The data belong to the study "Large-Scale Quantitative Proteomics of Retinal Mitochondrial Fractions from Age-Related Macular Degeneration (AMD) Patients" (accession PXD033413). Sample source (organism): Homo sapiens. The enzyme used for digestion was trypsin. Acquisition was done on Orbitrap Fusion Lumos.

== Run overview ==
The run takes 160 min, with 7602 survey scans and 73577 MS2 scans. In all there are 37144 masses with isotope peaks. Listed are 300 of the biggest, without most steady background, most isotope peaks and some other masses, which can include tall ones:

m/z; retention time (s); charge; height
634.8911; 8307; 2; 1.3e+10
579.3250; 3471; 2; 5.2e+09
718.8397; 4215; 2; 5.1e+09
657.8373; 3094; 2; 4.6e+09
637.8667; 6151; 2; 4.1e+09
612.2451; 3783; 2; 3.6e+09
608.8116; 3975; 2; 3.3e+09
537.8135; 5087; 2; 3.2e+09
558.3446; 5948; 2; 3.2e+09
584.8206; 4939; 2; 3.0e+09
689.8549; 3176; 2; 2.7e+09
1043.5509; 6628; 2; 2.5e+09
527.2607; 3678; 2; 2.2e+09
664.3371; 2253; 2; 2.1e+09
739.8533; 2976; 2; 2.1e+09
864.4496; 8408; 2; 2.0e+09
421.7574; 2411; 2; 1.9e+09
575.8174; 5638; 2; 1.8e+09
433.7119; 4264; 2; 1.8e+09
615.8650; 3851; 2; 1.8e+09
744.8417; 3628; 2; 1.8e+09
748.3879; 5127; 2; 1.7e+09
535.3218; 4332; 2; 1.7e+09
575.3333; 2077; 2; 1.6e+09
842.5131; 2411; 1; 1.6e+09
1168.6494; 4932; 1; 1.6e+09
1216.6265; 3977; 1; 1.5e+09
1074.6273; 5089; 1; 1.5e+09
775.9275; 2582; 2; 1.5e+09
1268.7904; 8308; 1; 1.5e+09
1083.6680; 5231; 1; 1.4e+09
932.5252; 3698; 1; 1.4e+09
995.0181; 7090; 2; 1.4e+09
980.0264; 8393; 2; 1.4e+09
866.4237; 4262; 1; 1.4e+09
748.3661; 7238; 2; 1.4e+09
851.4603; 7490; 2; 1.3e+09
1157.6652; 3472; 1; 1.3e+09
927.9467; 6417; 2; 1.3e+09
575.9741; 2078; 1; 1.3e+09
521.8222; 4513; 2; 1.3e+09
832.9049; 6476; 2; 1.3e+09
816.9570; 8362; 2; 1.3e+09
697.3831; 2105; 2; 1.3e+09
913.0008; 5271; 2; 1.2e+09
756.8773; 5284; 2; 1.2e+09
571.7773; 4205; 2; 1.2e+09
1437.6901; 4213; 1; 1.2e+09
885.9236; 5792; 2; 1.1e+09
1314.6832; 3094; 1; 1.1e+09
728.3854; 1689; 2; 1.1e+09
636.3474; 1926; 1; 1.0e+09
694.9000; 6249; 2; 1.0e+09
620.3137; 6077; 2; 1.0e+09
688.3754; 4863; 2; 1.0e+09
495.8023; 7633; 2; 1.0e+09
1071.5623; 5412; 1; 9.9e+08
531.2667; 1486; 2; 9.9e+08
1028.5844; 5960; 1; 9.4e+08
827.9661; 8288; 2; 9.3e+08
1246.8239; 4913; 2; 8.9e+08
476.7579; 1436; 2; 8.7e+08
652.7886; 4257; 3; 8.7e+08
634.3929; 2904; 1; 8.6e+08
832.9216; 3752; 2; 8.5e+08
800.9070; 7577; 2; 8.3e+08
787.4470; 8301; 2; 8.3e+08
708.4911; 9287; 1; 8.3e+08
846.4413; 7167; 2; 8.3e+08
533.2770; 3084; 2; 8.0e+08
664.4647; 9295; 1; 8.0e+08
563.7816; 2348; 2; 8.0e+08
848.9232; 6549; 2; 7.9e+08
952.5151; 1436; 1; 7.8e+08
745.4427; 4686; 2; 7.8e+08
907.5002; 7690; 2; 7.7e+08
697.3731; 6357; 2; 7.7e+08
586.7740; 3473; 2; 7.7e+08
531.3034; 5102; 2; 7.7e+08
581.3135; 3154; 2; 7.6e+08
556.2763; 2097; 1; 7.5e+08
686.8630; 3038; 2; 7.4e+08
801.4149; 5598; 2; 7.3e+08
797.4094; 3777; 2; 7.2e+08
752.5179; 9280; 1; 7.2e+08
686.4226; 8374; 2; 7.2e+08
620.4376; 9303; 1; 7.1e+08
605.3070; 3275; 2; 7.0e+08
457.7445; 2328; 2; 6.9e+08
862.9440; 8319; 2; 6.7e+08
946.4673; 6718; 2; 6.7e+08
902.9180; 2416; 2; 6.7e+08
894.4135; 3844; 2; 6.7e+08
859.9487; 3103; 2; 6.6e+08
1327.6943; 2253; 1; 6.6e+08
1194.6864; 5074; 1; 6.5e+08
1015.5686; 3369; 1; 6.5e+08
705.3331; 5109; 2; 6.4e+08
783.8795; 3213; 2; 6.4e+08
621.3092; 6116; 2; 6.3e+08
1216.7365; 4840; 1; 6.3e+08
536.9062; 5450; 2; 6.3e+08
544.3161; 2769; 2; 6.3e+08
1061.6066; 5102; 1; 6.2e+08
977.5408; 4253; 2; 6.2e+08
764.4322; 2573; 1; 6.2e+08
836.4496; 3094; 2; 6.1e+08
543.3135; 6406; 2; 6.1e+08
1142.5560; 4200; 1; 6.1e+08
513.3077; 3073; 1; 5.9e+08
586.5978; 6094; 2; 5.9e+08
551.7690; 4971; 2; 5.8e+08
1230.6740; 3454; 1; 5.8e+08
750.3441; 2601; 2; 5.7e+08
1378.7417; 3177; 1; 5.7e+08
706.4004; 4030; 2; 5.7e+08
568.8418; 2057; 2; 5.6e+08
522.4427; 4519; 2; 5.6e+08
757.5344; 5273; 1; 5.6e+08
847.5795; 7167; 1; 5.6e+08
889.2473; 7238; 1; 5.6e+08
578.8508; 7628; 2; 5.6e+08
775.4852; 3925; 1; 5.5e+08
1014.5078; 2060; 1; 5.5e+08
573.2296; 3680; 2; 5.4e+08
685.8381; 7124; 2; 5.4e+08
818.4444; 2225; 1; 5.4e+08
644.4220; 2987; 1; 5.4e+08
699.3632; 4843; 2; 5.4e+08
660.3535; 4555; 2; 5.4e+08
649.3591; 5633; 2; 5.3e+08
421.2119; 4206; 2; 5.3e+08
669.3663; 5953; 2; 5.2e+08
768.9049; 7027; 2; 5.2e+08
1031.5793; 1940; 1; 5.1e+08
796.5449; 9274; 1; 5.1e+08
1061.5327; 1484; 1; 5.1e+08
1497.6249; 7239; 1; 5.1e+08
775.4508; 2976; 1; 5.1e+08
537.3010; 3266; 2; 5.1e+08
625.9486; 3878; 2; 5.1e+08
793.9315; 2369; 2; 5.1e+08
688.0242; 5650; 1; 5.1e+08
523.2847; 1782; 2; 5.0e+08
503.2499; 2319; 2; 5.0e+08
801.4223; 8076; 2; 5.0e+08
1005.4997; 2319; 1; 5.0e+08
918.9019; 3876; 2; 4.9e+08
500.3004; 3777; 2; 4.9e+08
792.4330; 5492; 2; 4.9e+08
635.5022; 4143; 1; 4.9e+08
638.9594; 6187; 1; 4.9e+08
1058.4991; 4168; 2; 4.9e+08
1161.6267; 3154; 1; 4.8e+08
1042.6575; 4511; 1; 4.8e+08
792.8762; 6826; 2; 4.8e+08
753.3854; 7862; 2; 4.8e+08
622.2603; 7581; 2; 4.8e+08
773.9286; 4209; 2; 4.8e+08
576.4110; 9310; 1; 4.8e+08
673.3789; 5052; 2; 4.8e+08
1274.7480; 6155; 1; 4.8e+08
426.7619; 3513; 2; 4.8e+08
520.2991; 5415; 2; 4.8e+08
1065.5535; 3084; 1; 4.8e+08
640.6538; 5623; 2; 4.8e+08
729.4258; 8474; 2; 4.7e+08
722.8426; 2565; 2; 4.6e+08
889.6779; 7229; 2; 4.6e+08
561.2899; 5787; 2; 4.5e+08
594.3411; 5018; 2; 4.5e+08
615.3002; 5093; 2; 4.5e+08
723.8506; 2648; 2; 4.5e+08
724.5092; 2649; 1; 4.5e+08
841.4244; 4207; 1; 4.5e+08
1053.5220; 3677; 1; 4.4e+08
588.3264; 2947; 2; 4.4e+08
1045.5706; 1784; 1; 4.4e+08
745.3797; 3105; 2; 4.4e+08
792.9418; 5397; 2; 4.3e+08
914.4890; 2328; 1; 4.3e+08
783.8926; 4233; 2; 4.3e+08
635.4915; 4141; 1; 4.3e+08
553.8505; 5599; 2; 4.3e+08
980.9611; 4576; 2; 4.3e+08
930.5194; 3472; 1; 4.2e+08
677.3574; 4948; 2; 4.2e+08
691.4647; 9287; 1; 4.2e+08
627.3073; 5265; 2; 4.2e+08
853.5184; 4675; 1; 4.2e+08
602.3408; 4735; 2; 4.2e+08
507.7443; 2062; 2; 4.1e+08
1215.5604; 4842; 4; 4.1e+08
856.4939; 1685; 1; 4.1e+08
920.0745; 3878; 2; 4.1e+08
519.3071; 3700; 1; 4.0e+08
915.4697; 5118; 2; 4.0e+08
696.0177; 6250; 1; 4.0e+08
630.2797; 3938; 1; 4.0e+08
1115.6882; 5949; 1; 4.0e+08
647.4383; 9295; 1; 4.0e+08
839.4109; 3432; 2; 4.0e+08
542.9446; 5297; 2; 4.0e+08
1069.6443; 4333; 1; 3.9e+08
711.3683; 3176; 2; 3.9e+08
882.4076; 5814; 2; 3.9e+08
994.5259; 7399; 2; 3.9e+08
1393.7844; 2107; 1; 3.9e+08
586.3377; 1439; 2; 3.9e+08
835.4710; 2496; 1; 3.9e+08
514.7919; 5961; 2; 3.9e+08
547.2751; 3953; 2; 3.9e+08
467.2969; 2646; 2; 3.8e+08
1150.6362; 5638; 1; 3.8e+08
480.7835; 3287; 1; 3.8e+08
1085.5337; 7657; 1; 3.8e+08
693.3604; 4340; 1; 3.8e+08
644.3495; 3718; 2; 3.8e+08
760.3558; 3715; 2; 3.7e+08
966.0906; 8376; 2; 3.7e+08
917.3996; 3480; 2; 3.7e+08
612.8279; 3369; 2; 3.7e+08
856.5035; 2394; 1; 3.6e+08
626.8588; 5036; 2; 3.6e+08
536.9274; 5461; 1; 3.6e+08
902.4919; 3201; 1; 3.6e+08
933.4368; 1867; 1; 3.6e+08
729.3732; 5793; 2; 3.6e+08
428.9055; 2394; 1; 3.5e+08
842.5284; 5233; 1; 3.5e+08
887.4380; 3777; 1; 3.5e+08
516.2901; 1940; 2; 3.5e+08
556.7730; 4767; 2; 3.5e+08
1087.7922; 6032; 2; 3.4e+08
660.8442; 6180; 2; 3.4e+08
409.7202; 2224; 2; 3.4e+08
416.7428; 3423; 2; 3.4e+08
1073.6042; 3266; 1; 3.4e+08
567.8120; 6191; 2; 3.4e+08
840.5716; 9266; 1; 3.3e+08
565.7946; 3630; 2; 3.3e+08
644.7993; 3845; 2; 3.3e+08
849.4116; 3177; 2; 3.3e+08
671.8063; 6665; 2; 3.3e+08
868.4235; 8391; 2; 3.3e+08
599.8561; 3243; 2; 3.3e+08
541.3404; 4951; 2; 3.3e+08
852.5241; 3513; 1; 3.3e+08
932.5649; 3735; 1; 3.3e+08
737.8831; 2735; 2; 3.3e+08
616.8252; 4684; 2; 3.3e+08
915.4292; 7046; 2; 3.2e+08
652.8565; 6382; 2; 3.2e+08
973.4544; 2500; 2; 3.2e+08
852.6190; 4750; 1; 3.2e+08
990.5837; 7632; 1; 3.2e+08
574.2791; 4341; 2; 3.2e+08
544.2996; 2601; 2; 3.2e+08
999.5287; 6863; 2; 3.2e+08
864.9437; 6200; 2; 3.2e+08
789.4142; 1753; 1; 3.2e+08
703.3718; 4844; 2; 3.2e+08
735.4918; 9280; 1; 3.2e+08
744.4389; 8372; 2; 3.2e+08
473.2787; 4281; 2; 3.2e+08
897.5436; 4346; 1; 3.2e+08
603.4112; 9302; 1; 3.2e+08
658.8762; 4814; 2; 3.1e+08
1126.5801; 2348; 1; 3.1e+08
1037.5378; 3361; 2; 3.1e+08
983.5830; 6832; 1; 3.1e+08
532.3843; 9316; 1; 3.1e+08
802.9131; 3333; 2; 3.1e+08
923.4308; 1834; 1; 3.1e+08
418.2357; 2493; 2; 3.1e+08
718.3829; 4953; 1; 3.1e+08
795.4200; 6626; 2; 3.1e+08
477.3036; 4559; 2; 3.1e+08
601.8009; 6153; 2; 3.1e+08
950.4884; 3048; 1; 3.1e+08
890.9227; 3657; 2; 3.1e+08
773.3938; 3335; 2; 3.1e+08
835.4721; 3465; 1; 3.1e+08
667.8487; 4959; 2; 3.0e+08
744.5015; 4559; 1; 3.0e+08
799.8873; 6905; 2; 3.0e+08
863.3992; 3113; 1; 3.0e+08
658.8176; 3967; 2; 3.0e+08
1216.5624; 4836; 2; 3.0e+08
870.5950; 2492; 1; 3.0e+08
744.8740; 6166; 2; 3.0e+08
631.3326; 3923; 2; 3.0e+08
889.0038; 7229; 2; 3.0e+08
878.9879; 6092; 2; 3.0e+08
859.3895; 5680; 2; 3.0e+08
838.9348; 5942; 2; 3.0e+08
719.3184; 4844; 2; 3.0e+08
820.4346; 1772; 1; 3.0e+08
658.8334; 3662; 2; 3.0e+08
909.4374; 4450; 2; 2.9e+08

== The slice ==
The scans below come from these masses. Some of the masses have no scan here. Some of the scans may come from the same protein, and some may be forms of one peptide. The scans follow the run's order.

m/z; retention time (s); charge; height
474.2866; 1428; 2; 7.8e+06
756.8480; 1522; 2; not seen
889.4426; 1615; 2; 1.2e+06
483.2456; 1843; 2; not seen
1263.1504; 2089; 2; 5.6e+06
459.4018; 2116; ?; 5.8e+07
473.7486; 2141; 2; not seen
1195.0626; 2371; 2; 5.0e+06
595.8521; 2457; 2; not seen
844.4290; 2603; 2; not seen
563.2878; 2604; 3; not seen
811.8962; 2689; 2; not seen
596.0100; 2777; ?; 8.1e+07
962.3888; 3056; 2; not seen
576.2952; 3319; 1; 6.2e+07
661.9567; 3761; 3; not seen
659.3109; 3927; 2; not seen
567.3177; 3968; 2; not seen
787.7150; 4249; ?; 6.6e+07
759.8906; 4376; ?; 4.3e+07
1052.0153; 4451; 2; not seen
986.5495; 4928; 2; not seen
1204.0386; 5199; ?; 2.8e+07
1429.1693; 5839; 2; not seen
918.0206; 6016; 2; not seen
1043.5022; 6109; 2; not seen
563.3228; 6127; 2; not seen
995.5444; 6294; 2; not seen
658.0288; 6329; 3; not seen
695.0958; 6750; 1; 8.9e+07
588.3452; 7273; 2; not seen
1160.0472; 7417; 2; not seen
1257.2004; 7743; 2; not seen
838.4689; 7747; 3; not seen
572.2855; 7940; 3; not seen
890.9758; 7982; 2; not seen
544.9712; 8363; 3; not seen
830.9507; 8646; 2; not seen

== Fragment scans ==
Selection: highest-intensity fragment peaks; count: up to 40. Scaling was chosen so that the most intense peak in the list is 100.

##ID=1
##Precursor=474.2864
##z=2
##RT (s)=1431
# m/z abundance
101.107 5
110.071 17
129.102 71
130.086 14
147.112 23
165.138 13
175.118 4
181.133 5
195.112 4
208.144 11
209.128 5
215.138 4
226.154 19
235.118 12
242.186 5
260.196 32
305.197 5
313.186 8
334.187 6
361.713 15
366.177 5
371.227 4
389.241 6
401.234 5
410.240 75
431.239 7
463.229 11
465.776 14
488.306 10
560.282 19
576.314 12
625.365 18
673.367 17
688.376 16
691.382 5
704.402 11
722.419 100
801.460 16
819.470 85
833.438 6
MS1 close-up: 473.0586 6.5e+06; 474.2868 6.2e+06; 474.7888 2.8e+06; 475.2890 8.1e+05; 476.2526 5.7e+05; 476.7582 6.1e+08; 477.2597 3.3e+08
Marked peaks: 147.112 is y1, 260.196 is y2, 389.241 is y3, 488.306 is y4, 625.365 is y5, 313.186 is y5²⁺, 722.419 is y6, 361.713 is y6²⁺, 819.470 is y7, 410.240 is y7²⁺, 226.154 is b2, 688.376 is b6, 801.460 is b7, 401.234 is b7²⁺, 129.102 is y1-H2O, 130.086 is y1-NH3, 242.186 is y2-H2O, 371.227 is y3-H2O, 704.402 is y6-H2O, 208.144 is b2-H2O, 209.128 is b2-NH3, 305.197 is b3-H2O, 101.107 is a1, 465.776 is p-NH3²⁺, 195.112 is internal-PP, 235.118 is internal-PH, 334.187 is internal-PHV, 366.177 is internal-HVE, 431.239 is internal-PPHV, 463.229 is internal-PHVE, 560.282 is internal-PPHVE, 576.314 is internal-PHVEL, 673.367 is internal-PPHVEL, 110.071 is immonium H
Best candidate: KPPHVELK - firm, 99%

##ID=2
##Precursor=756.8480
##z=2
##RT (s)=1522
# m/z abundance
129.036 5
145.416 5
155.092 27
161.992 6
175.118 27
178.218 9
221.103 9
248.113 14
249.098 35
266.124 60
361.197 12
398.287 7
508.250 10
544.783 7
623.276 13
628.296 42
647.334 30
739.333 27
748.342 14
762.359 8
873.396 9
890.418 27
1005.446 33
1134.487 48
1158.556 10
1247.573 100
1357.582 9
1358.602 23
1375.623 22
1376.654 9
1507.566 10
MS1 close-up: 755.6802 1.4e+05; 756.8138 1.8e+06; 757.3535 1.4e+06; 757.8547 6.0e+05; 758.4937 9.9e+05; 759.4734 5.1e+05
Marked peaks: 175.118 is y1, 647.334 is y5, 762.359 is y6, 890.418 is y7, 1005.446 is y8, 1134.487 is y9, 1247.573 is y10, 1375.623 is y11, 266.124 is b2, 508.250 is b4, 623.276 is b5, 873.396 is y7-NH3, 1358.602 is y11-NH3, 248.113 is b2-H2O, 249.098 is b2-NH3, 361.197 is b3-H2O
Best candidate: HQLEDQDTEIER - firm, 99%

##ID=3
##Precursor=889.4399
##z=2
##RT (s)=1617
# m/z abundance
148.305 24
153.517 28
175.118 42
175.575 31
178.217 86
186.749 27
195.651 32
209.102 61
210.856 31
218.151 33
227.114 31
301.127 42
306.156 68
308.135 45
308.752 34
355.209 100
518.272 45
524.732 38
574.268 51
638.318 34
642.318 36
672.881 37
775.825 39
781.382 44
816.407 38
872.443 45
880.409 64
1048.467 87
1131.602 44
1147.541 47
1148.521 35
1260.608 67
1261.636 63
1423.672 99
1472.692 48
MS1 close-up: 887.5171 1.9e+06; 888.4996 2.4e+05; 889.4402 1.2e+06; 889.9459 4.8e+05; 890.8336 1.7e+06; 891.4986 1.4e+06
Marked peaks: 218.151 is y2, 355.209 is y3, 518.272 is y4, 306.156 is b3, 642.318 is b6, 1048.467 is b9, 524.732 is b9²⁺, 1147.541 is b10, 574.268 is b10²⁺, 1260.608 is b11, 1423.672 is b12
Best candidate: PAHAQHYQDVLYHAK - firm, 99%

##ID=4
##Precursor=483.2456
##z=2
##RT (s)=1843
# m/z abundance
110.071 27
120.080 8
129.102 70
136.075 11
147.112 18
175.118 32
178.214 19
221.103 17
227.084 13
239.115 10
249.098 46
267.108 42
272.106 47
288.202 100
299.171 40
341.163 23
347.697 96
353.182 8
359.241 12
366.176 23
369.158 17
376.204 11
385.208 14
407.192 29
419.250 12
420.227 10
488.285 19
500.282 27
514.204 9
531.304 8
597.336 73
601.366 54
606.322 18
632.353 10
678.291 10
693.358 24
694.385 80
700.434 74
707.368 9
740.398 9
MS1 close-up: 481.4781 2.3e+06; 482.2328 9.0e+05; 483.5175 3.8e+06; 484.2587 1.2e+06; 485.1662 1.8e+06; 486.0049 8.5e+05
Marked peaks: 175.118 is y1, 288.202 is y2, 500.282 is y4, 597.336 is y5, 299.171 is y5²⁺, 694.385 is y6, 347.697 is y6²⁺, 272.106 is b2, 369.158 is b3, 678.291 is b6, 341.163 is a3, 407.192 is internal-PPPD
Best candidate: C[+39.9949]KPPPDIR - fair, 75%; alternatively another sequence or form - speculative, 25%

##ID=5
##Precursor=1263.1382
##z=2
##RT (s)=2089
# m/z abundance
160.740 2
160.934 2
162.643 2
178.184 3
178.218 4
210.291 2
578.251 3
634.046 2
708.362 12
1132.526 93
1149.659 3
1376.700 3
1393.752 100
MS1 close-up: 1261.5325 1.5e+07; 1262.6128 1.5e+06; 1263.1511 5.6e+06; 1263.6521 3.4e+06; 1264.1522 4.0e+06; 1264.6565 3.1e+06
Marked peaks: 1393.752 is y13, 1132.526 is b10
Best candidate: PSSC[+57.0215]LASRC[+57.0215]LPGEQILAWAPGVR - tentative, 60%; alternatively another sequence or form - tentative, 40%

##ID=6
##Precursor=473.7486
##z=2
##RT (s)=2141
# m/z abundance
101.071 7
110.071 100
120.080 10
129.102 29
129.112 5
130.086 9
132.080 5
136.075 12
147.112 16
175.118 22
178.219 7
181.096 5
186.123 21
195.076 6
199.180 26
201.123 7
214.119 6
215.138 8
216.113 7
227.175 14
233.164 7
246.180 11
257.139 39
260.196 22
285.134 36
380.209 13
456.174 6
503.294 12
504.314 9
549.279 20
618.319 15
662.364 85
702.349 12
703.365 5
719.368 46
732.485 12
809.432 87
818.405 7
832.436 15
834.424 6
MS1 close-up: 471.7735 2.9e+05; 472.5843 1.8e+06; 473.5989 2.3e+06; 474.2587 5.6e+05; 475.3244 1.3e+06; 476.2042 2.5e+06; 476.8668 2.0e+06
Marked peaks: 175.118 is y1, 549.279 is y4, 662.364 is y5, 809.432 is y6, 285.134 is b2, 380.209 is b3-H2O, 257.139 is a2, 199.180 is internal-LI-CO, 227.175 is internal-LI, 110.071 is immonium H, 120.080 is immonium F, 129.112 is immonium R
Best candidate: HFLIC[+57.0215]TR - firm, 99%

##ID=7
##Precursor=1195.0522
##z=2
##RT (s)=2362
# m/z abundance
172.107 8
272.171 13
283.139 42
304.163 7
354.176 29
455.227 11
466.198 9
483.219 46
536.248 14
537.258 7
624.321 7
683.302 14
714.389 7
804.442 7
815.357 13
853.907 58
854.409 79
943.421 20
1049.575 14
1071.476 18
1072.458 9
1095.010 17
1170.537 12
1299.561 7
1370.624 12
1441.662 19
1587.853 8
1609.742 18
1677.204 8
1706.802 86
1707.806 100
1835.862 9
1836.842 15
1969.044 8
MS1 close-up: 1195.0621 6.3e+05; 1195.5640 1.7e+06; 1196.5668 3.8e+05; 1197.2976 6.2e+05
Marked peaks: 272.171 is y2, 815.357 is y7, 943.421 is y9, 1071.476 is y10, 1170.537 is y11, 1370.624 is y13, 1441.662 is y14, 1609.742 is y16, 1706.802 is y17, 853.907 is y17²⁺, 1835.862 is y18, 1095.010 is y22²⁺, 483.219 is b5, 683.302 is b7, 536.248 is b6-H2O, 455.227 is a5, 283.139 is internal-PGQ, 354.176 is internal-APGQ, 854.409 is y17²⁺ 13C, 1707.806 is y17 13C
Best candidate: EAPGQAEPPAAAEVQGAGNENEPR - firm, 99%

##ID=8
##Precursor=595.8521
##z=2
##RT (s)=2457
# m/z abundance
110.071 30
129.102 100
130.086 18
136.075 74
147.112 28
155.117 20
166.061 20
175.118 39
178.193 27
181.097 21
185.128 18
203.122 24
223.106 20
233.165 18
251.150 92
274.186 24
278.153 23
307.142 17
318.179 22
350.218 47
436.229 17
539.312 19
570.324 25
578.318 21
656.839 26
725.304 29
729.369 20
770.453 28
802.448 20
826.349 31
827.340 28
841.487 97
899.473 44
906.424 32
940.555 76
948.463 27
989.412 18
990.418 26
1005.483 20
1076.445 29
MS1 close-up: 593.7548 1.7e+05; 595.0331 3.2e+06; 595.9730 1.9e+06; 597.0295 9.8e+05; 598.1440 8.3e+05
Marked peaks: 175.118 is y1, 770.453 is y7, 841.487 is y8, 940.555 is y9, 539.312 is y10²⁺, 251.150 is b2, 350.218 is b3, 802.448 is b8, 110.071 is immonium H
Best candidate: LHVAVAPNTLR - firm, 99%

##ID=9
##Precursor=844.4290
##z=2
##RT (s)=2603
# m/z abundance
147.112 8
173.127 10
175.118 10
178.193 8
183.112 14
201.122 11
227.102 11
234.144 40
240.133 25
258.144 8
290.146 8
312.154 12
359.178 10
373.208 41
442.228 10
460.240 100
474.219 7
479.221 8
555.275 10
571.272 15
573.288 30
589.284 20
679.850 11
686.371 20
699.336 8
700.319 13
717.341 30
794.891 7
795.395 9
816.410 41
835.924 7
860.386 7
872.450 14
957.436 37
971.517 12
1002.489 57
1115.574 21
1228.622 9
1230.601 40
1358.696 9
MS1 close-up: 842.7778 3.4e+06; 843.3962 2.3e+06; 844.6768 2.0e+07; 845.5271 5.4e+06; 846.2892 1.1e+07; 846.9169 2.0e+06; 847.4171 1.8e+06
Marked peaks: 147.112 is y1, 234.144 is y2, 460.240 is y4, 589.284 is y5, 717.341 is y6, 816.410 is y7, 1002.489 is y8, 1115.574 is y9, 1230.601 is y10, 1358.696 is y11, 679.850 is y11²⁺, 794.891 is y13²⁺, 201.122 is b2, 573.288 is b5, 686.371 is b6, 872.450 is b7, 971.517 is b8, 1228.622 is b10, 442.228 is y4-H2O, 571.272 is y5-H2O, 699.336 is y6-H2O, 700.319 is y6-NH3, 183.112 is b2-H2O, 312.154 is b3-H2O, 555.275 is b5-H2O, 173.127 is a2, 835.924 is p-NH3²⁺, 227.102 is internal-EP, 240.133 is internal-EK-H2O, 258.144 is internal-EK, 474.219 is internal-TEKD, 795.395 is y13²⁺ 13C
Best candidate: VTEKDIWVQEPESK - firm, 99%

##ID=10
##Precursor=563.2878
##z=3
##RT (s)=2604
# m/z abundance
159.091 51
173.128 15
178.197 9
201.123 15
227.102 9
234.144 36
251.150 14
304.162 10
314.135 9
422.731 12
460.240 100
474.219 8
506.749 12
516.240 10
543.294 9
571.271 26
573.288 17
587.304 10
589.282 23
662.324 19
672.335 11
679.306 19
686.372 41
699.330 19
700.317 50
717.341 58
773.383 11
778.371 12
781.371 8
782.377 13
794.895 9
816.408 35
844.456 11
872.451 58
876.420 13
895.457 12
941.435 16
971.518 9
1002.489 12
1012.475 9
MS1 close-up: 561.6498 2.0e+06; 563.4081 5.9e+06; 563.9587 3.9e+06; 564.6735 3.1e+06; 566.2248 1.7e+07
The same neutral mass as scan 9, in a different charge state and at about the same time. Recurring here: that scan's b8, y2, y4, y5, y6, y7, y8 and y13²⁺.
Marked peaks: 234.144 is y2, 460.240 is y4, 589.282 is y5, 717.341 is y6, 816.408 is y7, 1002.489 is y8, 794.895 is y13²⁺, 201.123 is b2, 573.288 is b5, 686.372 is b6, 872.451 is b7, 971.518 is b8, 571.271 is y5-H2O, 699.330 is y6-H2O, 700.317 is y6-NH3, 173.128 is a2, 844.456 is a7, 227.102 is internal-EP, 314.135 is internal-PES, 474.219 is internal-TEKD, 543.294 is internal-KDIW, 159.091 is immonium W
Best candidate: VTEKDIWVQEPESK - firm, 99%

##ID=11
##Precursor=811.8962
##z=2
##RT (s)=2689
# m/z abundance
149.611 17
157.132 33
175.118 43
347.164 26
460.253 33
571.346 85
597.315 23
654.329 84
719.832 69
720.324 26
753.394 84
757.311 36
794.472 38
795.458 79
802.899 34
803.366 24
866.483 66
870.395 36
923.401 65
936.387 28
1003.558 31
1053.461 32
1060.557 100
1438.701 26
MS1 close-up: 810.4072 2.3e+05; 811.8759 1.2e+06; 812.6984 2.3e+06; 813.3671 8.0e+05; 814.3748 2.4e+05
Marked peaks: 175.118 is y1, 347.164 is y3, 460.253 is y4, 597.315 is y5, 654.329 is y6, 753.394 is y7, 866.483 is y8, 1003.558 is y9, 1060.557 is y10, 719.832 is y13²⁺, 757.311 is b7, 870.395 is b8, 157.132 is a2, 802.899 is p-H2O²⁺
Best candidate: AISC[+57.0215]MGHLVGHLGDR - firm, 99%

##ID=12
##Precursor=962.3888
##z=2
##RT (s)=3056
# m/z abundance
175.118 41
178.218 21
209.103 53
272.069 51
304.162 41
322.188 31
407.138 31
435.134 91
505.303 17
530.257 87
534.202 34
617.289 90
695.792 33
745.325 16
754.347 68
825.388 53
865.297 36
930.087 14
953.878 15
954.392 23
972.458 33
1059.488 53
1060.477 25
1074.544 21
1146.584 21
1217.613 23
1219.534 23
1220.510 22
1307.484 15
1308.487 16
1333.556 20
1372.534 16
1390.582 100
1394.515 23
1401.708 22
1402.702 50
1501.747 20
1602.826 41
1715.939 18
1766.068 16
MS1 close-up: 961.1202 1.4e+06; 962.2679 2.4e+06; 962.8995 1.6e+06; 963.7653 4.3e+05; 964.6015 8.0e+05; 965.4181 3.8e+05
Marked peaks: 175.118 is y1, 304.162 is y2, 530.257 is y4, 617.289 is y5, 754.347 is y6, 825.388 is y7, 972.458 is y8, 1059.488 is y9, 1333.556 is y11, 1390.582 is y12, 695.792 is y12²⁺, 745.325 is y13²⁺, 272.069 is b2, 435.134 is b3, 534.202 is b4, 865.297 is b7, 1307.484 is b11, 1394.515 is b12, 407.138 is a3, 953.878 is p-NH3²⁺, 209.103 is internal-AH, 1308.487 is b11 13C
Best candidate: C[+57.0215]Q[-17.0265]YVGNC[+57.0215]SFAHSPEER - fair, 75%; alternatively another sequence or form - speculative, 25%

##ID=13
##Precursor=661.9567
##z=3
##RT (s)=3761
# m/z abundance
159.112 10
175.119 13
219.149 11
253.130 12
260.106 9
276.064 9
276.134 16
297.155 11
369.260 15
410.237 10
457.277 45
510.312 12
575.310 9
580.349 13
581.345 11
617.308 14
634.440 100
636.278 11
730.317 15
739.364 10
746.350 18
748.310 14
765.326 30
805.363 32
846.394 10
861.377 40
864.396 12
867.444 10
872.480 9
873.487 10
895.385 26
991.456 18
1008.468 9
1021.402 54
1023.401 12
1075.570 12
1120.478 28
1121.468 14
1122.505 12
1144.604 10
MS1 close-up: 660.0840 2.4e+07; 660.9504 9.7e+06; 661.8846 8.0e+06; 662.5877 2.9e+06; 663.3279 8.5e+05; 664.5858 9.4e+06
Marked peaks: 457.277 is y4, 617.308 is y5, 746.350 is y6, 861.377 is y7, 1021.402 is y8, 1120.478 is y9, 276.134 is b2, 636.278 is b5, 765.326 is b6, 864.396 is b7, 730.317 is y12-NH3²⁺, 260.106 is internal-QM, 276.064 is internal-C[+57.0215]D
Best candidate: FQMTQEVVC[+57.0215]DEC[+57.0215]PNVK - firm, 99%

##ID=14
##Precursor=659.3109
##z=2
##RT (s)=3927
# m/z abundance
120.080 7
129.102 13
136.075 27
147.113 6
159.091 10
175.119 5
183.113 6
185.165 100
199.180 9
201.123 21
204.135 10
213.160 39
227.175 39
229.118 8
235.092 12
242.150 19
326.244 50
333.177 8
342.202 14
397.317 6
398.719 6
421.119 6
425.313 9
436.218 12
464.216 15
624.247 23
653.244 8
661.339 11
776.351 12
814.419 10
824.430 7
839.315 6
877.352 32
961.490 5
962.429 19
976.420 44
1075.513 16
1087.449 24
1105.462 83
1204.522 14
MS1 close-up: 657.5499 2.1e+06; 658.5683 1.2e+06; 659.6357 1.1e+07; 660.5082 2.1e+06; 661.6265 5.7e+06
Marked peaks: 147.113 is y1, 204.135 is y2, 333.177 is y3, 464.216 is y4, 624.247 is y5, 877.352 is y8, 976.420 is y9, 1105.462 is y10, 1204.522 is y11, 213.160 is b2, 342.202 is b3, 129.102 is y1-H2O, 1087.449 is y10-H2O, 185.165 is a2, 201.123 is internal-VE-CO, 229.118 is internal-VE, 421.119 is internal-C[+57.0215]ME
Best candidate: IVEVN[-17.0265]GVC[+57.0215]MEGK - fair, 70%; alternatively another sequence or form - speculative, 30%

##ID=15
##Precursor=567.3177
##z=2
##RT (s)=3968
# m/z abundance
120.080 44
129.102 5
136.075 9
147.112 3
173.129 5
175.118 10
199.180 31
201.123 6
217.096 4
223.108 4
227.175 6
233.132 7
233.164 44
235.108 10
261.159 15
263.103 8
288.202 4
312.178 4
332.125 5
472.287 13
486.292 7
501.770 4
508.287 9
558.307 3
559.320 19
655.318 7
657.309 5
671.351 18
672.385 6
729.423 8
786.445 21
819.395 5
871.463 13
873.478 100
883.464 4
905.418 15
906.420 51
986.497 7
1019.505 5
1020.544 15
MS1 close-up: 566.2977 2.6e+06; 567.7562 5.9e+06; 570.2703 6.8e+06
Marked peaks: 175.118 is y1, 288.202 is y2, 472.287 is y4, 559.320 is y5, 729.423 is y7, 786.445 is y8, 873.478 is y9, 1020.544 is y10, 261.159 is b2, 501.770 is y10-H2O²⁺, 233.164 is a2, 173.129 is internal-LS-CO, 201.123 is internal-LS, 217.096 is internal-FS-H2O, 235.108 is internal-FS, 120.080 is immonium F
Best candidate: IFSGGLSPSLR - firm, 99%

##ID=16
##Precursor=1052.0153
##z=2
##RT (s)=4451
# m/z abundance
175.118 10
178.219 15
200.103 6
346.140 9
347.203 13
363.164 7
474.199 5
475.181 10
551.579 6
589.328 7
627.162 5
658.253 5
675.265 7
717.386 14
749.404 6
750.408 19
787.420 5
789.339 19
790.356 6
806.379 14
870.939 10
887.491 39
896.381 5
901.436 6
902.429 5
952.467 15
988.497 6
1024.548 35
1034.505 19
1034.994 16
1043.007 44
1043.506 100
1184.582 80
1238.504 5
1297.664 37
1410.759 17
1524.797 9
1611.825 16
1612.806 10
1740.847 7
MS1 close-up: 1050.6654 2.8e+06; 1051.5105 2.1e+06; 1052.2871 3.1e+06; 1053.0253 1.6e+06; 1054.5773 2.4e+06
Marked peaks: 175.118 is y1, 347.203 is y3, 589.328 is y5, 717.386 is y6, 887.491 is y8, 1024.548 is y9, 1184.582 is y10, 1297.664 is y11, 1410.759 is y12, 1524.797 is y13, 1611.825 is y14, 870.939 is y15²⁺, 952.467 is y16²⁺, 200.103 is b2, 363.164 is b3, 346.140 is b3-NH3, 474.199 is b4-H2O, 475.181 is b4-NH3, 675.265 is b6-H2O, 789.339 is b7-NH3, 901.436 is b8-H2O, 902.429 is b8-NH3, 1043.007 is p-H2O²⁺, 1043.506 is p-NH3²⁺
Best candidate: QAYESNLIC[+57.0215]HGLQLEATR - firm, 99%

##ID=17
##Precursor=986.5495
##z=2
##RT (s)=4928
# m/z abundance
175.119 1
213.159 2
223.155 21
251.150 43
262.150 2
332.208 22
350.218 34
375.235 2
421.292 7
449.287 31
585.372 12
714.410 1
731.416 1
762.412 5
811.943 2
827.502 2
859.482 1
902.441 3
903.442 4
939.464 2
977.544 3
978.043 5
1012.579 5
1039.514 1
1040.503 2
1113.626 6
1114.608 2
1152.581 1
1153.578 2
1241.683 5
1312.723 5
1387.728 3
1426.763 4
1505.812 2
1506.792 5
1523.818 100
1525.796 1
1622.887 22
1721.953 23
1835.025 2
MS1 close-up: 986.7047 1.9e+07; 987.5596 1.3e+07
Marked peaks: 175.119 is y1, 262.150 is y2, 375.235 is y3, 585.372 is y5, 714.410 is y6, 827.502 is y7, 1012.579 is y9, 1113.626 is y10, 1241.683 is y11, 1312.723 is y12, 1426.763 is y13, 1523.818 is y14, 762.412 is y14²⁺, 1622.887 is y15, 811.943 is y15²⁺, 1721.953 is y16, 1835.025 is y17, 251.150 is b2, 350.218 is b3, 449.287 is b4, 731.416 is b7, 859.482 is b8, 1387.728 is b13, 1505.812 is y14-H2O, 1506.792 is y14-NH3, 332.208 is b3-H2O, 223.155 is a2, 421.292 is a4, 977.544 is p-H2O²⁺, 978.043 is p-NH3²⁺, 213.159 is internal-LV
Best candidate: HLVVPNAQTGQLEPLLSR - firm, 99%

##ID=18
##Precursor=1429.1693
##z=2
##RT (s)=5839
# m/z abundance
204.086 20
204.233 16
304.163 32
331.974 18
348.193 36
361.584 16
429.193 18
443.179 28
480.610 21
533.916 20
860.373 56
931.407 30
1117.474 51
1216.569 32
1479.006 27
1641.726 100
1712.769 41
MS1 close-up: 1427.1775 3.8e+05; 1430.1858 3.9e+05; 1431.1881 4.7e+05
Marked peaks: 304.163 is y2, 860.373 is y7, 931.407 is y8, 1117.474 is y10, 1641.726 is y15, 1712.769 is y16, 348.193 is b3, 443.179 is internal-PTED
Best candidate: ALYLEPTEDLAPAQEVGEAPSQEDER - good, 90%

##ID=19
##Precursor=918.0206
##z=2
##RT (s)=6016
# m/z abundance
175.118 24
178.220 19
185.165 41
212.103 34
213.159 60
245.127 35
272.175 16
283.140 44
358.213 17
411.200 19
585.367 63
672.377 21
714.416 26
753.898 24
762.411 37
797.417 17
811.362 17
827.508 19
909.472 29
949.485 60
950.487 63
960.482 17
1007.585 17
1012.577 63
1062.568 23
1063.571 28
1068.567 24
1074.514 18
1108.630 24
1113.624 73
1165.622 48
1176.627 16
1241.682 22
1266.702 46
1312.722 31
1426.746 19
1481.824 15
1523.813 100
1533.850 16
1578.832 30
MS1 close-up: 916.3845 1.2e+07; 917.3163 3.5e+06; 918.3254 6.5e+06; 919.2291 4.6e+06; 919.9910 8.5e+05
Relative to scan 17, the neutral mass is about 137.06 Da lighter. The peaks in common include that scan's y5, y6, y9, y10, y11, y12, y14 and y14²⁺. Moved by the same mass: scan 17's b3 to 213.159 (b2 here).
Marked peaks: 175.118 is y1, 585.367 is y5, 714.416 is y6, 1012.577 is y9, 1113.624 is y10, 1241.682 is y11, 1312.722 is y12, 1523.813 is y14, 762.411 is y14²⁺, 213.159 is b2, 245.127 is y2-NH3, 358.213 is y3-NH3, 753.898 is y14-NH3²⁺, 185.165 is a2, 212.103 is internal-PN, 283.140 is internal-PNA, 411.200 is internal-PNAQ
Best candidate: LVVPNAQTGQLEPLLSR - firm, 99%

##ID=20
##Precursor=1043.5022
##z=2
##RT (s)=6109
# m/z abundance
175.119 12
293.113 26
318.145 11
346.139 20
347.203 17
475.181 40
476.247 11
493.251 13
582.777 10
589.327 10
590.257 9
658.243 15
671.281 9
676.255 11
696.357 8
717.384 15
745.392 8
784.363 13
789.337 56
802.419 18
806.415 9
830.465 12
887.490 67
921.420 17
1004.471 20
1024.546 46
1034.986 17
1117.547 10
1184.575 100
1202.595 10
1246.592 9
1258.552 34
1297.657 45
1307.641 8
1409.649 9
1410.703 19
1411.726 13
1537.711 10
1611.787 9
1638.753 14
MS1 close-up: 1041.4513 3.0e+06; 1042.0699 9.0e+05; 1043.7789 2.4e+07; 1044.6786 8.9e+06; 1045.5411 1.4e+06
Relative to scan 16, the neutral mass is about 17.03 Da lighter. Recurring here: that scan's y1, y3, y5, y6, y8, y9, y10 and y11. Shifted by that mass: scan 16's b3 to 346.139.
Marked peaks: 175.119 is y1, 347.203 is y3, 476.247 is y4, 589.327 is y5, 717.384 is y6, 830.465 is y7, 887.490 is y8, 1024.546 is y9, 1184.575 is y10, 1297.657 is y11, 806.415 is y14²⁺, 346.139 is b3, 475.181 is b4, 676.255 is b6, 789.337 is b7, 658.243 is b6-H2O, 318.145 is a3, 1034.986 is p-NH3²⁺, 293.113 is internal-YE
Best candidate: [-17.0265]-QAYESNLIC[+57.0215]HGLQLEATR - firm, 99%

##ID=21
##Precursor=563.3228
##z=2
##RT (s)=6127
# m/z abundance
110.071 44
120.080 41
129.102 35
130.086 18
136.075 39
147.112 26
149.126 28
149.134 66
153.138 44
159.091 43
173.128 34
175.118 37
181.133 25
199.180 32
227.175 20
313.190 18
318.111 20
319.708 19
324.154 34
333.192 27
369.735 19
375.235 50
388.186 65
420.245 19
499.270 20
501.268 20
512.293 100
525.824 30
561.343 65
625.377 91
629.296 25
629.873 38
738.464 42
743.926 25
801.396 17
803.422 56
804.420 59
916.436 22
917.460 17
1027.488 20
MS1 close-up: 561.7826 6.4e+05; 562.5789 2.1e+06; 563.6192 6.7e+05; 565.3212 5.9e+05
Marked peaks: 175.118 is y1, 375.235 is y3, 512.293 is y4, 625.377 is y5, 313.190 is y5²⁺, 738.464 is y6, 369.735 is y6²⁺, 388.186 is b3, 501.268 is b4, 110.071 is immonium H, 136.075 is immonium Y
Best candidate: [-17.0265]-QYLLLHSLR - firm, 99%

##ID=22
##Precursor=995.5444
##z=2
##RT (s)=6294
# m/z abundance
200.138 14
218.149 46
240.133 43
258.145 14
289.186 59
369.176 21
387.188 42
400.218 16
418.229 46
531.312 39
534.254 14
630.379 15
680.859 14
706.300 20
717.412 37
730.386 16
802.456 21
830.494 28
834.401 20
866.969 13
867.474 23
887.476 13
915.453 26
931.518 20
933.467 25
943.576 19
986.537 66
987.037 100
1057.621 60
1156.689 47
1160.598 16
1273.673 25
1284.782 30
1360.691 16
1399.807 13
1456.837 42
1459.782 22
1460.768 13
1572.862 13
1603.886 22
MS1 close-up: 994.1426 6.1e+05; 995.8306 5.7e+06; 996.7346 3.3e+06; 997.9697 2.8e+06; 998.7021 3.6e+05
Marked peaks: 218.149 is y2, 289.186 is y3, 418.229 is y4, 531.312 is y5, 630.379 is y6, 717.412 is y7, 830.494 is y8, 943.576 is y9, 1057.621 is y10, 1156.689 is y11, 1284.782 is y12, 1399.807 is y13, 1456.837 is y14, 1603.886 is y15, 802.456 is y15²⁺, 866.969 is y16²⁺, 258.145 is b2, 387.188 is b3, 534.254 is b4, 706.300 is b6, 834.401 is b7, 933.467 is b8, 1160.598 is b10, 1273.673 is b11, 1360.691 is b12, 680.859 is b12²⁺, 1459.782 is b13, 730.386 is b13²⁺, 1572.862 is b14, 200.138 is y2-H2O, 400.218 is y4-H2O, 240.133 is b2-H2O, 369.176 is b3-H2O, 915.453 is b8-H2O, 986.537 is p-H2O²⁺, 987.037 is p-NH3²⁺, 867.474 is y16²⁺ 13C
Best candidate: EKEFGDKVNLLSVLEAAK - firm, 99%

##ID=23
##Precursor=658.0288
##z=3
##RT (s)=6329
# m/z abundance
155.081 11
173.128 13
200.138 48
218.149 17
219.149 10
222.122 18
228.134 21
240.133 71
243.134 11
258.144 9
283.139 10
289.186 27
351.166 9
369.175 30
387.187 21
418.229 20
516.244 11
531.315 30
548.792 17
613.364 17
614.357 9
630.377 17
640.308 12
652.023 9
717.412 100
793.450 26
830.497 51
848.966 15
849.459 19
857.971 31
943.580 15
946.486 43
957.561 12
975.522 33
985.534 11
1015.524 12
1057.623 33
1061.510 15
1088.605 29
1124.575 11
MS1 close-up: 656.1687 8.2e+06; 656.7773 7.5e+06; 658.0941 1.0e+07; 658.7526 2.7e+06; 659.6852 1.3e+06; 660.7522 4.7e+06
Compared with scan 22, this peptide measures about 18.01 Da lighter. Recurring here: that scan's y3, y4, y5, y6, y7, y8, y9 and y10. Shifted by that mass, divided by the ion's charge: that scan's y15²⁺ to 793.450, y16²⁺ to 857.971.
Marked peaks: 218.149 is y2, 289.186 is y3, 418.229 is y4, 531.315 is y5, 630.377 is y6, 717.412 is y7, 830.497 is y8, 943.580 is y9, 1057.623 is y10, 793.450 is y15²⁺, 857.971 is y16²⁺, 258.144 is b2, 387.187 is b3, 200.138 is y2-H2O, 848.966 is y16-H2O²⁺, 849.459 is y16-NH3²⁺, 240.133 is b2-H2O, 369.175 is b3-H2O, 516.244 is b4-H2O, 1124.575 is b10-H2O, 652.023 is p-H2O³⁺, 228.134 is internal-NL, 243.134 is internal-LE, 283.139 is internal-GD[-18.0106]K
Best candidate: EKEFGD[-18.0106]KVNLLSVLEAAK - good, 85%; alternatively another sequence or form - speculative, 15%

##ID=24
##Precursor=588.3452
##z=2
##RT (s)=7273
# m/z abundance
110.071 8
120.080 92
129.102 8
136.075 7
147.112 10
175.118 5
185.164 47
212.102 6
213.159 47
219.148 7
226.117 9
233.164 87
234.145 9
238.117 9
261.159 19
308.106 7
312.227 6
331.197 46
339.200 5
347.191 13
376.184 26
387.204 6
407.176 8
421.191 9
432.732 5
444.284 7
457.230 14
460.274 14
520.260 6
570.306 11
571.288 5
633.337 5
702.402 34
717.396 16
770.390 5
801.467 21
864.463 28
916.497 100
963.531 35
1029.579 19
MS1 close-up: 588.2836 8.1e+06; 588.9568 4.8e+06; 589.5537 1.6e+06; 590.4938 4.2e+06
Marked peaks: 147.112 is y1, 234.145 is y2, 331.197 is y3, 444.284 is y4, 717.396 is y6, 864.463 is y7, 432.732 is y7²⁺, 963.531 is y8, 213.159 is b2, 312.227 is b3, 1029.579 is b9, 129.102 is y1-H2O, 185.164 is a2, 308.106 is internal-FC[+57.0215], 387.204 is internal-C[+57.0215]LL, 407.176 is internal-VFC[+57.0215], 421.191 is internal-FC[+57.0215]L, 520.260 is internal-LVFC[+57.0215], 120.080 is immonium F
Best candidate: VLVFC[+57.0215]LLPSK - firm, 99%

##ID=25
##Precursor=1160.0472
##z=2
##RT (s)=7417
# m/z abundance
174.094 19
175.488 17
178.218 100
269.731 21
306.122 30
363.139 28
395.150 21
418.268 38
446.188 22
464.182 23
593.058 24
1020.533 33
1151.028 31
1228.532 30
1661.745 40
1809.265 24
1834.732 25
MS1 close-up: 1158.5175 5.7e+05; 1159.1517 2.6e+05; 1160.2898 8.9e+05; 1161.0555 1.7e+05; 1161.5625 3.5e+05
Marked peaks: 418.268 is y4, 1020.533 is y9, 306.122 is b3, 363.139 is b4, 464.182 is b5, 1228.532 is b13, 1151.028 is p-H2O²⁺
Best candidate: [-17.0265]-QGHGTESSGSGLFALC[+57.0215]TLDGTLK - good, 90%

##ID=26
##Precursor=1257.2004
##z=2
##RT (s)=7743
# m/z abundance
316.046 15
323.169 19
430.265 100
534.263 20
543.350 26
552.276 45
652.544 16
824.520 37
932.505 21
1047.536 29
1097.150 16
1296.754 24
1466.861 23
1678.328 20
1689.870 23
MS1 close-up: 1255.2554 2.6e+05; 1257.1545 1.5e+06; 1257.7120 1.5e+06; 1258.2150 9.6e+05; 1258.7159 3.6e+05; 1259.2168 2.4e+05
Marked peaks: 430.265 is y4, 543.350 is y5, 824.520 is y8, 1296.754 is y13, 1466.861 is y15, 323.169 is b4, 552.276 is b7, 932.505 is b11, 1047.536 is b12, 1689.870 is b19, 534.263 is b7-H2O
Best candidate: PAGPAASPVLADGLSVSQAPAILPVSK - good, 90%

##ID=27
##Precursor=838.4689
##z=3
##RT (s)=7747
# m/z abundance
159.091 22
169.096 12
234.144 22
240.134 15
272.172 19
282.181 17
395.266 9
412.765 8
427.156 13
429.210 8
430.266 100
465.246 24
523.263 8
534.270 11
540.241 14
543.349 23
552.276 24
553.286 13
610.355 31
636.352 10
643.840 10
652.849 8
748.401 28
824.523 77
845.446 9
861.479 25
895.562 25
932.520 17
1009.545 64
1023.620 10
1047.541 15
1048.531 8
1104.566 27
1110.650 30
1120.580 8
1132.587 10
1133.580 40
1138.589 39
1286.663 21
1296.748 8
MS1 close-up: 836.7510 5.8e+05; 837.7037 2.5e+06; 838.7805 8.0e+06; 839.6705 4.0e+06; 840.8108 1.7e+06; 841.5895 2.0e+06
The same neutral mass as scan 26, in a different charge state and at about the same time. Shared peaks include scan 26's b7, b11, b12, y4, y5, y8 and y13.
Marked peaks: 234.144 is y2, 430.266 is y4, 543.349 is y5, 824.523 is y8, 412.765 is y8²⁺, 895.562 is y9, 1023.620 is y10, 1110.650 is y11, 1296.748 is y13, 169.096 is b2, 465.246 is b6, 552.276 is b7, 748.401 is b9, 861.479 is b10, 932.520 is b11, 1047.541 is b12, 1104.566 is b13, 534.270 is b7-H2O, 1286.663 is b15-H2O, 240.134 is internal-PAA, 282.181 is internal-PAI, 395.266 is internal-PAIL
Best candidate: PAGPAASPVLADGLSVSQAPAILPVSK - firm, 99%

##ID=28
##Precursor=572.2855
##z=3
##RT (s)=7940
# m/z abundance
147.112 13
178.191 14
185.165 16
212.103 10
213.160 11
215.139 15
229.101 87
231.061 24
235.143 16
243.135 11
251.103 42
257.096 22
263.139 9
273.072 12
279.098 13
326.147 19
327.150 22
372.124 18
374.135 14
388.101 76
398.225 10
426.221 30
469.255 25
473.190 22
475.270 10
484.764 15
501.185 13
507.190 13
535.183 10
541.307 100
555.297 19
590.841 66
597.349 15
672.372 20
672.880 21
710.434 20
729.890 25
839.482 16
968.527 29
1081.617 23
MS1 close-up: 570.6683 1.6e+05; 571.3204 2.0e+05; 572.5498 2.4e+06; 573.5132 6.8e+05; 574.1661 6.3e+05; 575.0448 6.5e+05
Marked peaks: 147.112 is y1, 469.255 is y4, 597.349 is y5, 710.434 is y6, 839.482 is y7, 968.527 is y8, 484.764 is y8²⁺, 1081.617 is y9, 541.307 is y9²⁺, 590.841 is y10²⁺, 672.372 is y11²⁺, 729.890 is y12²⁺, 257.096 is b2, 372.124 is b3, 535.183 is b4, 229.101 is a2, 507.190 is a4, 185.165 is internal-VL-CO, 213.160 is internal-VL, 215.139 is internal-LE-CO, 235.143 is internal-YV-CO, 243.135 is internal-LE, 251.103 is internal-DY-CO, 263.139 is internal-YV, 279.098 is internal-DY
Best candidate: C[+39.9949]LDYVLEELKHNAK - fair, 75%; alternatively another sequence or form - speculative, 25%

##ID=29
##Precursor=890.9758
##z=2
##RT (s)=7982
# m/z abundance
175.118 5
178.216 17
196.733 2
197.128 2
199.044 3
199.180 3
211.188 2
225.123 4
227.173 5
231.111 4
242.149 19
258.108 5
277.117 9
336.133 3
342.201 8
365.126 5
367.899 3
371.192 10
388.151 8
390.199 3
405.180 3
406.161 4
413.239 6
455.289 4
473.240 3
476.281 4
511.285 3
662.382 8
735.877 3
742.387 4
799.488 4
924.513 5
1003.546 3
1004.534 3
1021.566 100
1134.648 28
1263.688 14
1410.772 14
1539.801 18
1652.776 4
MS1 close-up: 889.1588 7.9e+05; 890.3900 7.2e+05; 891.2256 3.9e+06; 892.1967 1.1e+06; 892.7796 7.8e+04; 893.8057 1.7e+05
Marked peaks: 175.118 is y1, 476.281 is y4, 662.382 is y6, 924.513 is y8, 1021.566 is y9, 511.285 is y9²⁺, 1134.648 is y10, 1263.688 is y11, 1539.801 is y13, 242.149 is b2, 371.192 is b3, 1003.546 is y9-H2O, 1004.534 is y9-NH3, 225.123 is b2-NH3, 258.108 is internal-QE, 277.117 is internal-EF, 388.151 is internal-EFE-H2O, 390.199 is internal-FEL, 406.161 is internal-EFE
Best candidate: LQEFELPYVSVTSLR - firm, 99%

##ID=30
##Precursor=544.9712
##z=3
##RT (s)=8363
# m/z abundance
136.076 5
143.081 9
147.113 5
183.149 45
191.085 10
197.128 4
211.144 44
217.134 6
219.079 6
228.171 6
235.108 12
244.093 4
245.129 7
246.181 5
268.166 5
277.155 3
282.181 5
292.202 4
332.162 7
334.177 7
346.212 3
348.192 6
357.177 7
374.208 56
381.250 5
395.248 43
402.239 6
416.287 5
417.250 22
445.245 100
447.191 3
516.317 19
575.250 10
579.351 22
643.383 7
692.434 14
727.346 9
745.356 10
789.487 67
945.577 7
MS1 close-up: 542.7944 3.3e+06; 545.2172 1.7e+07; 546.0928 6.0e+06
Marked peaks: 147.113 is y1, 246.181 is y2, 416.287 is y4, 579.351 is y5, 692.434 is y6, 789.487 is y7, 395.248 is y7²⁺, 945.577 is y9, 219.079 is b2, 332.162 is b3, 447.191 is b4, 575.250 is b5, 745.356 is b7, 228.171 is y2-H2O, 727.346 is b7-H2O, 191.085 is a2, 334.177 is internal-YAV, 348.192 is internal-LYA, 357.177 is internal-LDQ, 374.208 is internal-PLY, 445.245 is internal-PLYA, 643.383 is internal-PLYAVV, 136.076 is immonium Y
Best candidate: SMLDQLGVPLYAVVK - firm, 99%

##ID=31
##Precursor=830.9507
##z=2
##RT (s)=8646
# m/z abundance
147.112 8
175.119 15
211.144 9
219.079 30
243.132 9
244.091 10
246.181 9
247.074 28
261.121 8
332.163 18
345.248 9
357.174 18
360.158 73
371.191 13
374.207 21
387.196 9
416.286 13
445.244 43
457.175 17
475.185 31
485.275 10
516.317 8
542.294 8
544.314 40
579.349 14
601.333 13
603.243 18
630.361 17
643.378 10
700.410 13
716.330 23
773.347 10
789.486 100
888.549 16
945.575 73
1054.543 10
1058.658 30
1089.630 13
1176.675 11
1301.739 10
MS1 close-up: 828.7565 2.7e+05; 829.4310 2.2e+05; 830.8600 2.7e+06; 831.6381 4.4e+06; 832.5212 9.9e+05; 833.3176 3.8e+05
Compared with scan 30, this peptide measures about 28.00 Da heavier. Recurring here: that scan's y1, y2, y4, y5, y7 and y9. Moved by the same mass: that scan's b2 to 247.074, b3 to 360.158, b4 to 475.185, b5 to 603.243, b7 to 773.347.
Marked peaks: 147.112 is y1, 246.181 is y2, 345.248 is y3, 416.286 is y4, 579.349 is y5, 789.486 is y7, 888.549 is y8, 945.575 is y9, 1058.658 is y10, 1301.739 is y12, 247.074 is b2, 360.158 is b3, 475.185 is b4, 603.243 is b5, 716.330 is b6, 773.347 is b7, 457.175 is b4-H2O, 219.079 is a2, 332.163 is a3, 211.144 is internal-PL, 244.091 is internal-DQ, 357.174 is internal-LDQ, 374.207 is internal-PLY, 445.244 is internal-PLYA, 544.314 is internal-PLYAV, 643.378 is internal-PLYAVV
Best candidate: [+27.9949]-SMLDQLGVPLYAVVK - fair, 65%; alternatively S[+27.9949]MLDQLGVPLYAVVK - speculative, 25%

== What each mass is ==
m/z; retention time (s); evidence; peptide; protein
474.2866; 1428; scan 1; KPPHVELK; TEX2
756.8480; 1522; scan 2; HQLEDQDTEIER; RASGRF2
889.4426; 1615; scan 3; PAHAQHYQDVLYHAK; IQGAP2
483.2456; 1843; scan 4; C[+39.9949]KPPPDIR (uncertain); C4BPA, if the peptide is right
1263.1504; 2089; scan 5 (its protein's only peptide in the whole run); PSSC[+57.0215]LASRC[+57.0215]LPGEQILAWAPGVR (uncertain); MTMR11, if the peptide is right (rests on one peptide)
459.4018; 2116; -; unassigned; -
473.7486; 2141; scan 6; HFLIC[+57.0215]TR; RASGRF2
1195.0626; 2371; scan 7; EAPGQAEPPAAAEVQGAGNENEPR; NHERF1
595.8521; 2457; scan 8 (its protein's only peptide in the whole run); LHVAVAPNTLR; SIGLEC1 (rests on one peptide)
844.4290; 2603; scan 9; VTEKDIWVQEPESK; MAOA
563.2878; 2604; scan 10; VTEKDIWVQEPESK; MAOA
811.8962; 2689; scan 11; AISC[+57.0215]MGHLVGHLGDR; CAND2
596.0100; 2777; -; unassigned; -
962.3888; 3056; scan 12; C[+57.0215]Q[-17.0265]YVGNC[+57.0215]SFAHSPEER (uncertain); ZC3H7A (or a close relative), if the peptide is right
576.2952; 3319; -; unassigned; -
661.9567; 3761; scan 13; FQMTQEVVC[+57.0215]DEC[+57.0215]PNVK; DNAJB11
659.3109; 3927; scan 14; IVEVN[-17.0265]GVC[+57.0215]MEGK (uncertain); NHERF1, if the peptide is right
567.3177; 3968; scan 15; IFSGGLSPSLR; TBC1D17
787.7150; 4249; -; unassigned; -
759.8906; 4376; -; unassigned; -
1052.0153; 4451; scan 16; QAYESNLIC[+57.0215]HGLQLEATR; ANO6
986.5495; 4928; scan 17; HLVVPNAQTGQLEPLLSR; PRODH
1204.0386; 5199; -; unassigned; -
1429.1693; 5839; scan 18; ALYLEPTEDLAPAQEVGEAPSQEDER; SBF1
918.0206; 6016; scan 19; LVVPNAQTGQLEPLLSR; PRODH
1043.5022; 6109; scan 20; [-17.0265]-QAYESNLIC[+57.0215]HGLQLEATR; ANO6
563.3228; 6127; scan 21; [-17.0265]-QYLLLHSLR; CAND2
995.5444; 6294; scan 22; EKEFGDKVNLLSVLEAAK; PRXL2A
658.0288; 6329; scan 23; EKEFGD[-18.0106]KVNLLSVLEAAK; PRXL2A
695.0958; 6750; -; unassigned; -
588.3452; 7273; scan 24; VLVFC[+57.0215]LLPSK; SNX25
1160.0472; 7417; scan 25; [-17.0265]-QGHGTESSGSGLFALC[+57.0215]TLDGTLK; ITFG2
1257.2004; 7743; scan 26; PAGPAASPVLADGLSVSQAPAILPVSK; TEX2
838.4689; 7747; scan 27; PAGPAASPVLADGLSVSQAPAILPVSK; TEX2
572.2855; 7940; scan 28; C[+39.9949]LDYVLEELKHNAK (uncertain); PRODH, if the peptide is right
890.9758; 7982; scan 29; LQEFELPYVSVTSLR; SNX17
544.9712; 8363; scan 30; SMLDQLGVPLYAVVK; PRXL2A
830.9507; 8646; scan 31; [+27.9949]-SMLDQLGVPLYAVVK (site uncertain); PRXL2A

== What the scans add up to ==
- Scans 1, 26 and 27: 2 peptides of Testis-expressed protein 2 (TEX2, Q8IWB9). These scans cover residues 85-111 and 1052-1059 of its 1127 residues.
- Scans 2 and 6: 2 peptides of Ras-specific guanine nucleotide-releasing factor 2 (RASGRF2, O14827). These scans cover residues 166-177 and 501-507 of its 1237 residues.
- Scans 11 and 21: 2 peptides of Cullin-associated NEDD8-dissociated protein 2 (CAND2, O75155). These scans cover residues 591-605 and 911-919 of its 1236 residues.
- Scans 17 and 19: 2 peptides of Proline dehydrogenase 1, mitochondrial (PRODH, O43272). These scans cover residues 330-347 of its 600 residues. Scan 28 may belong here too.
- Scans 22, 23, 30 and 31: 2 peptides of Peroxiredoxin-like 2A (PRXL2A, Q9BRX8). These scans cover residues 100-114 and 200-217 of its 229 residues.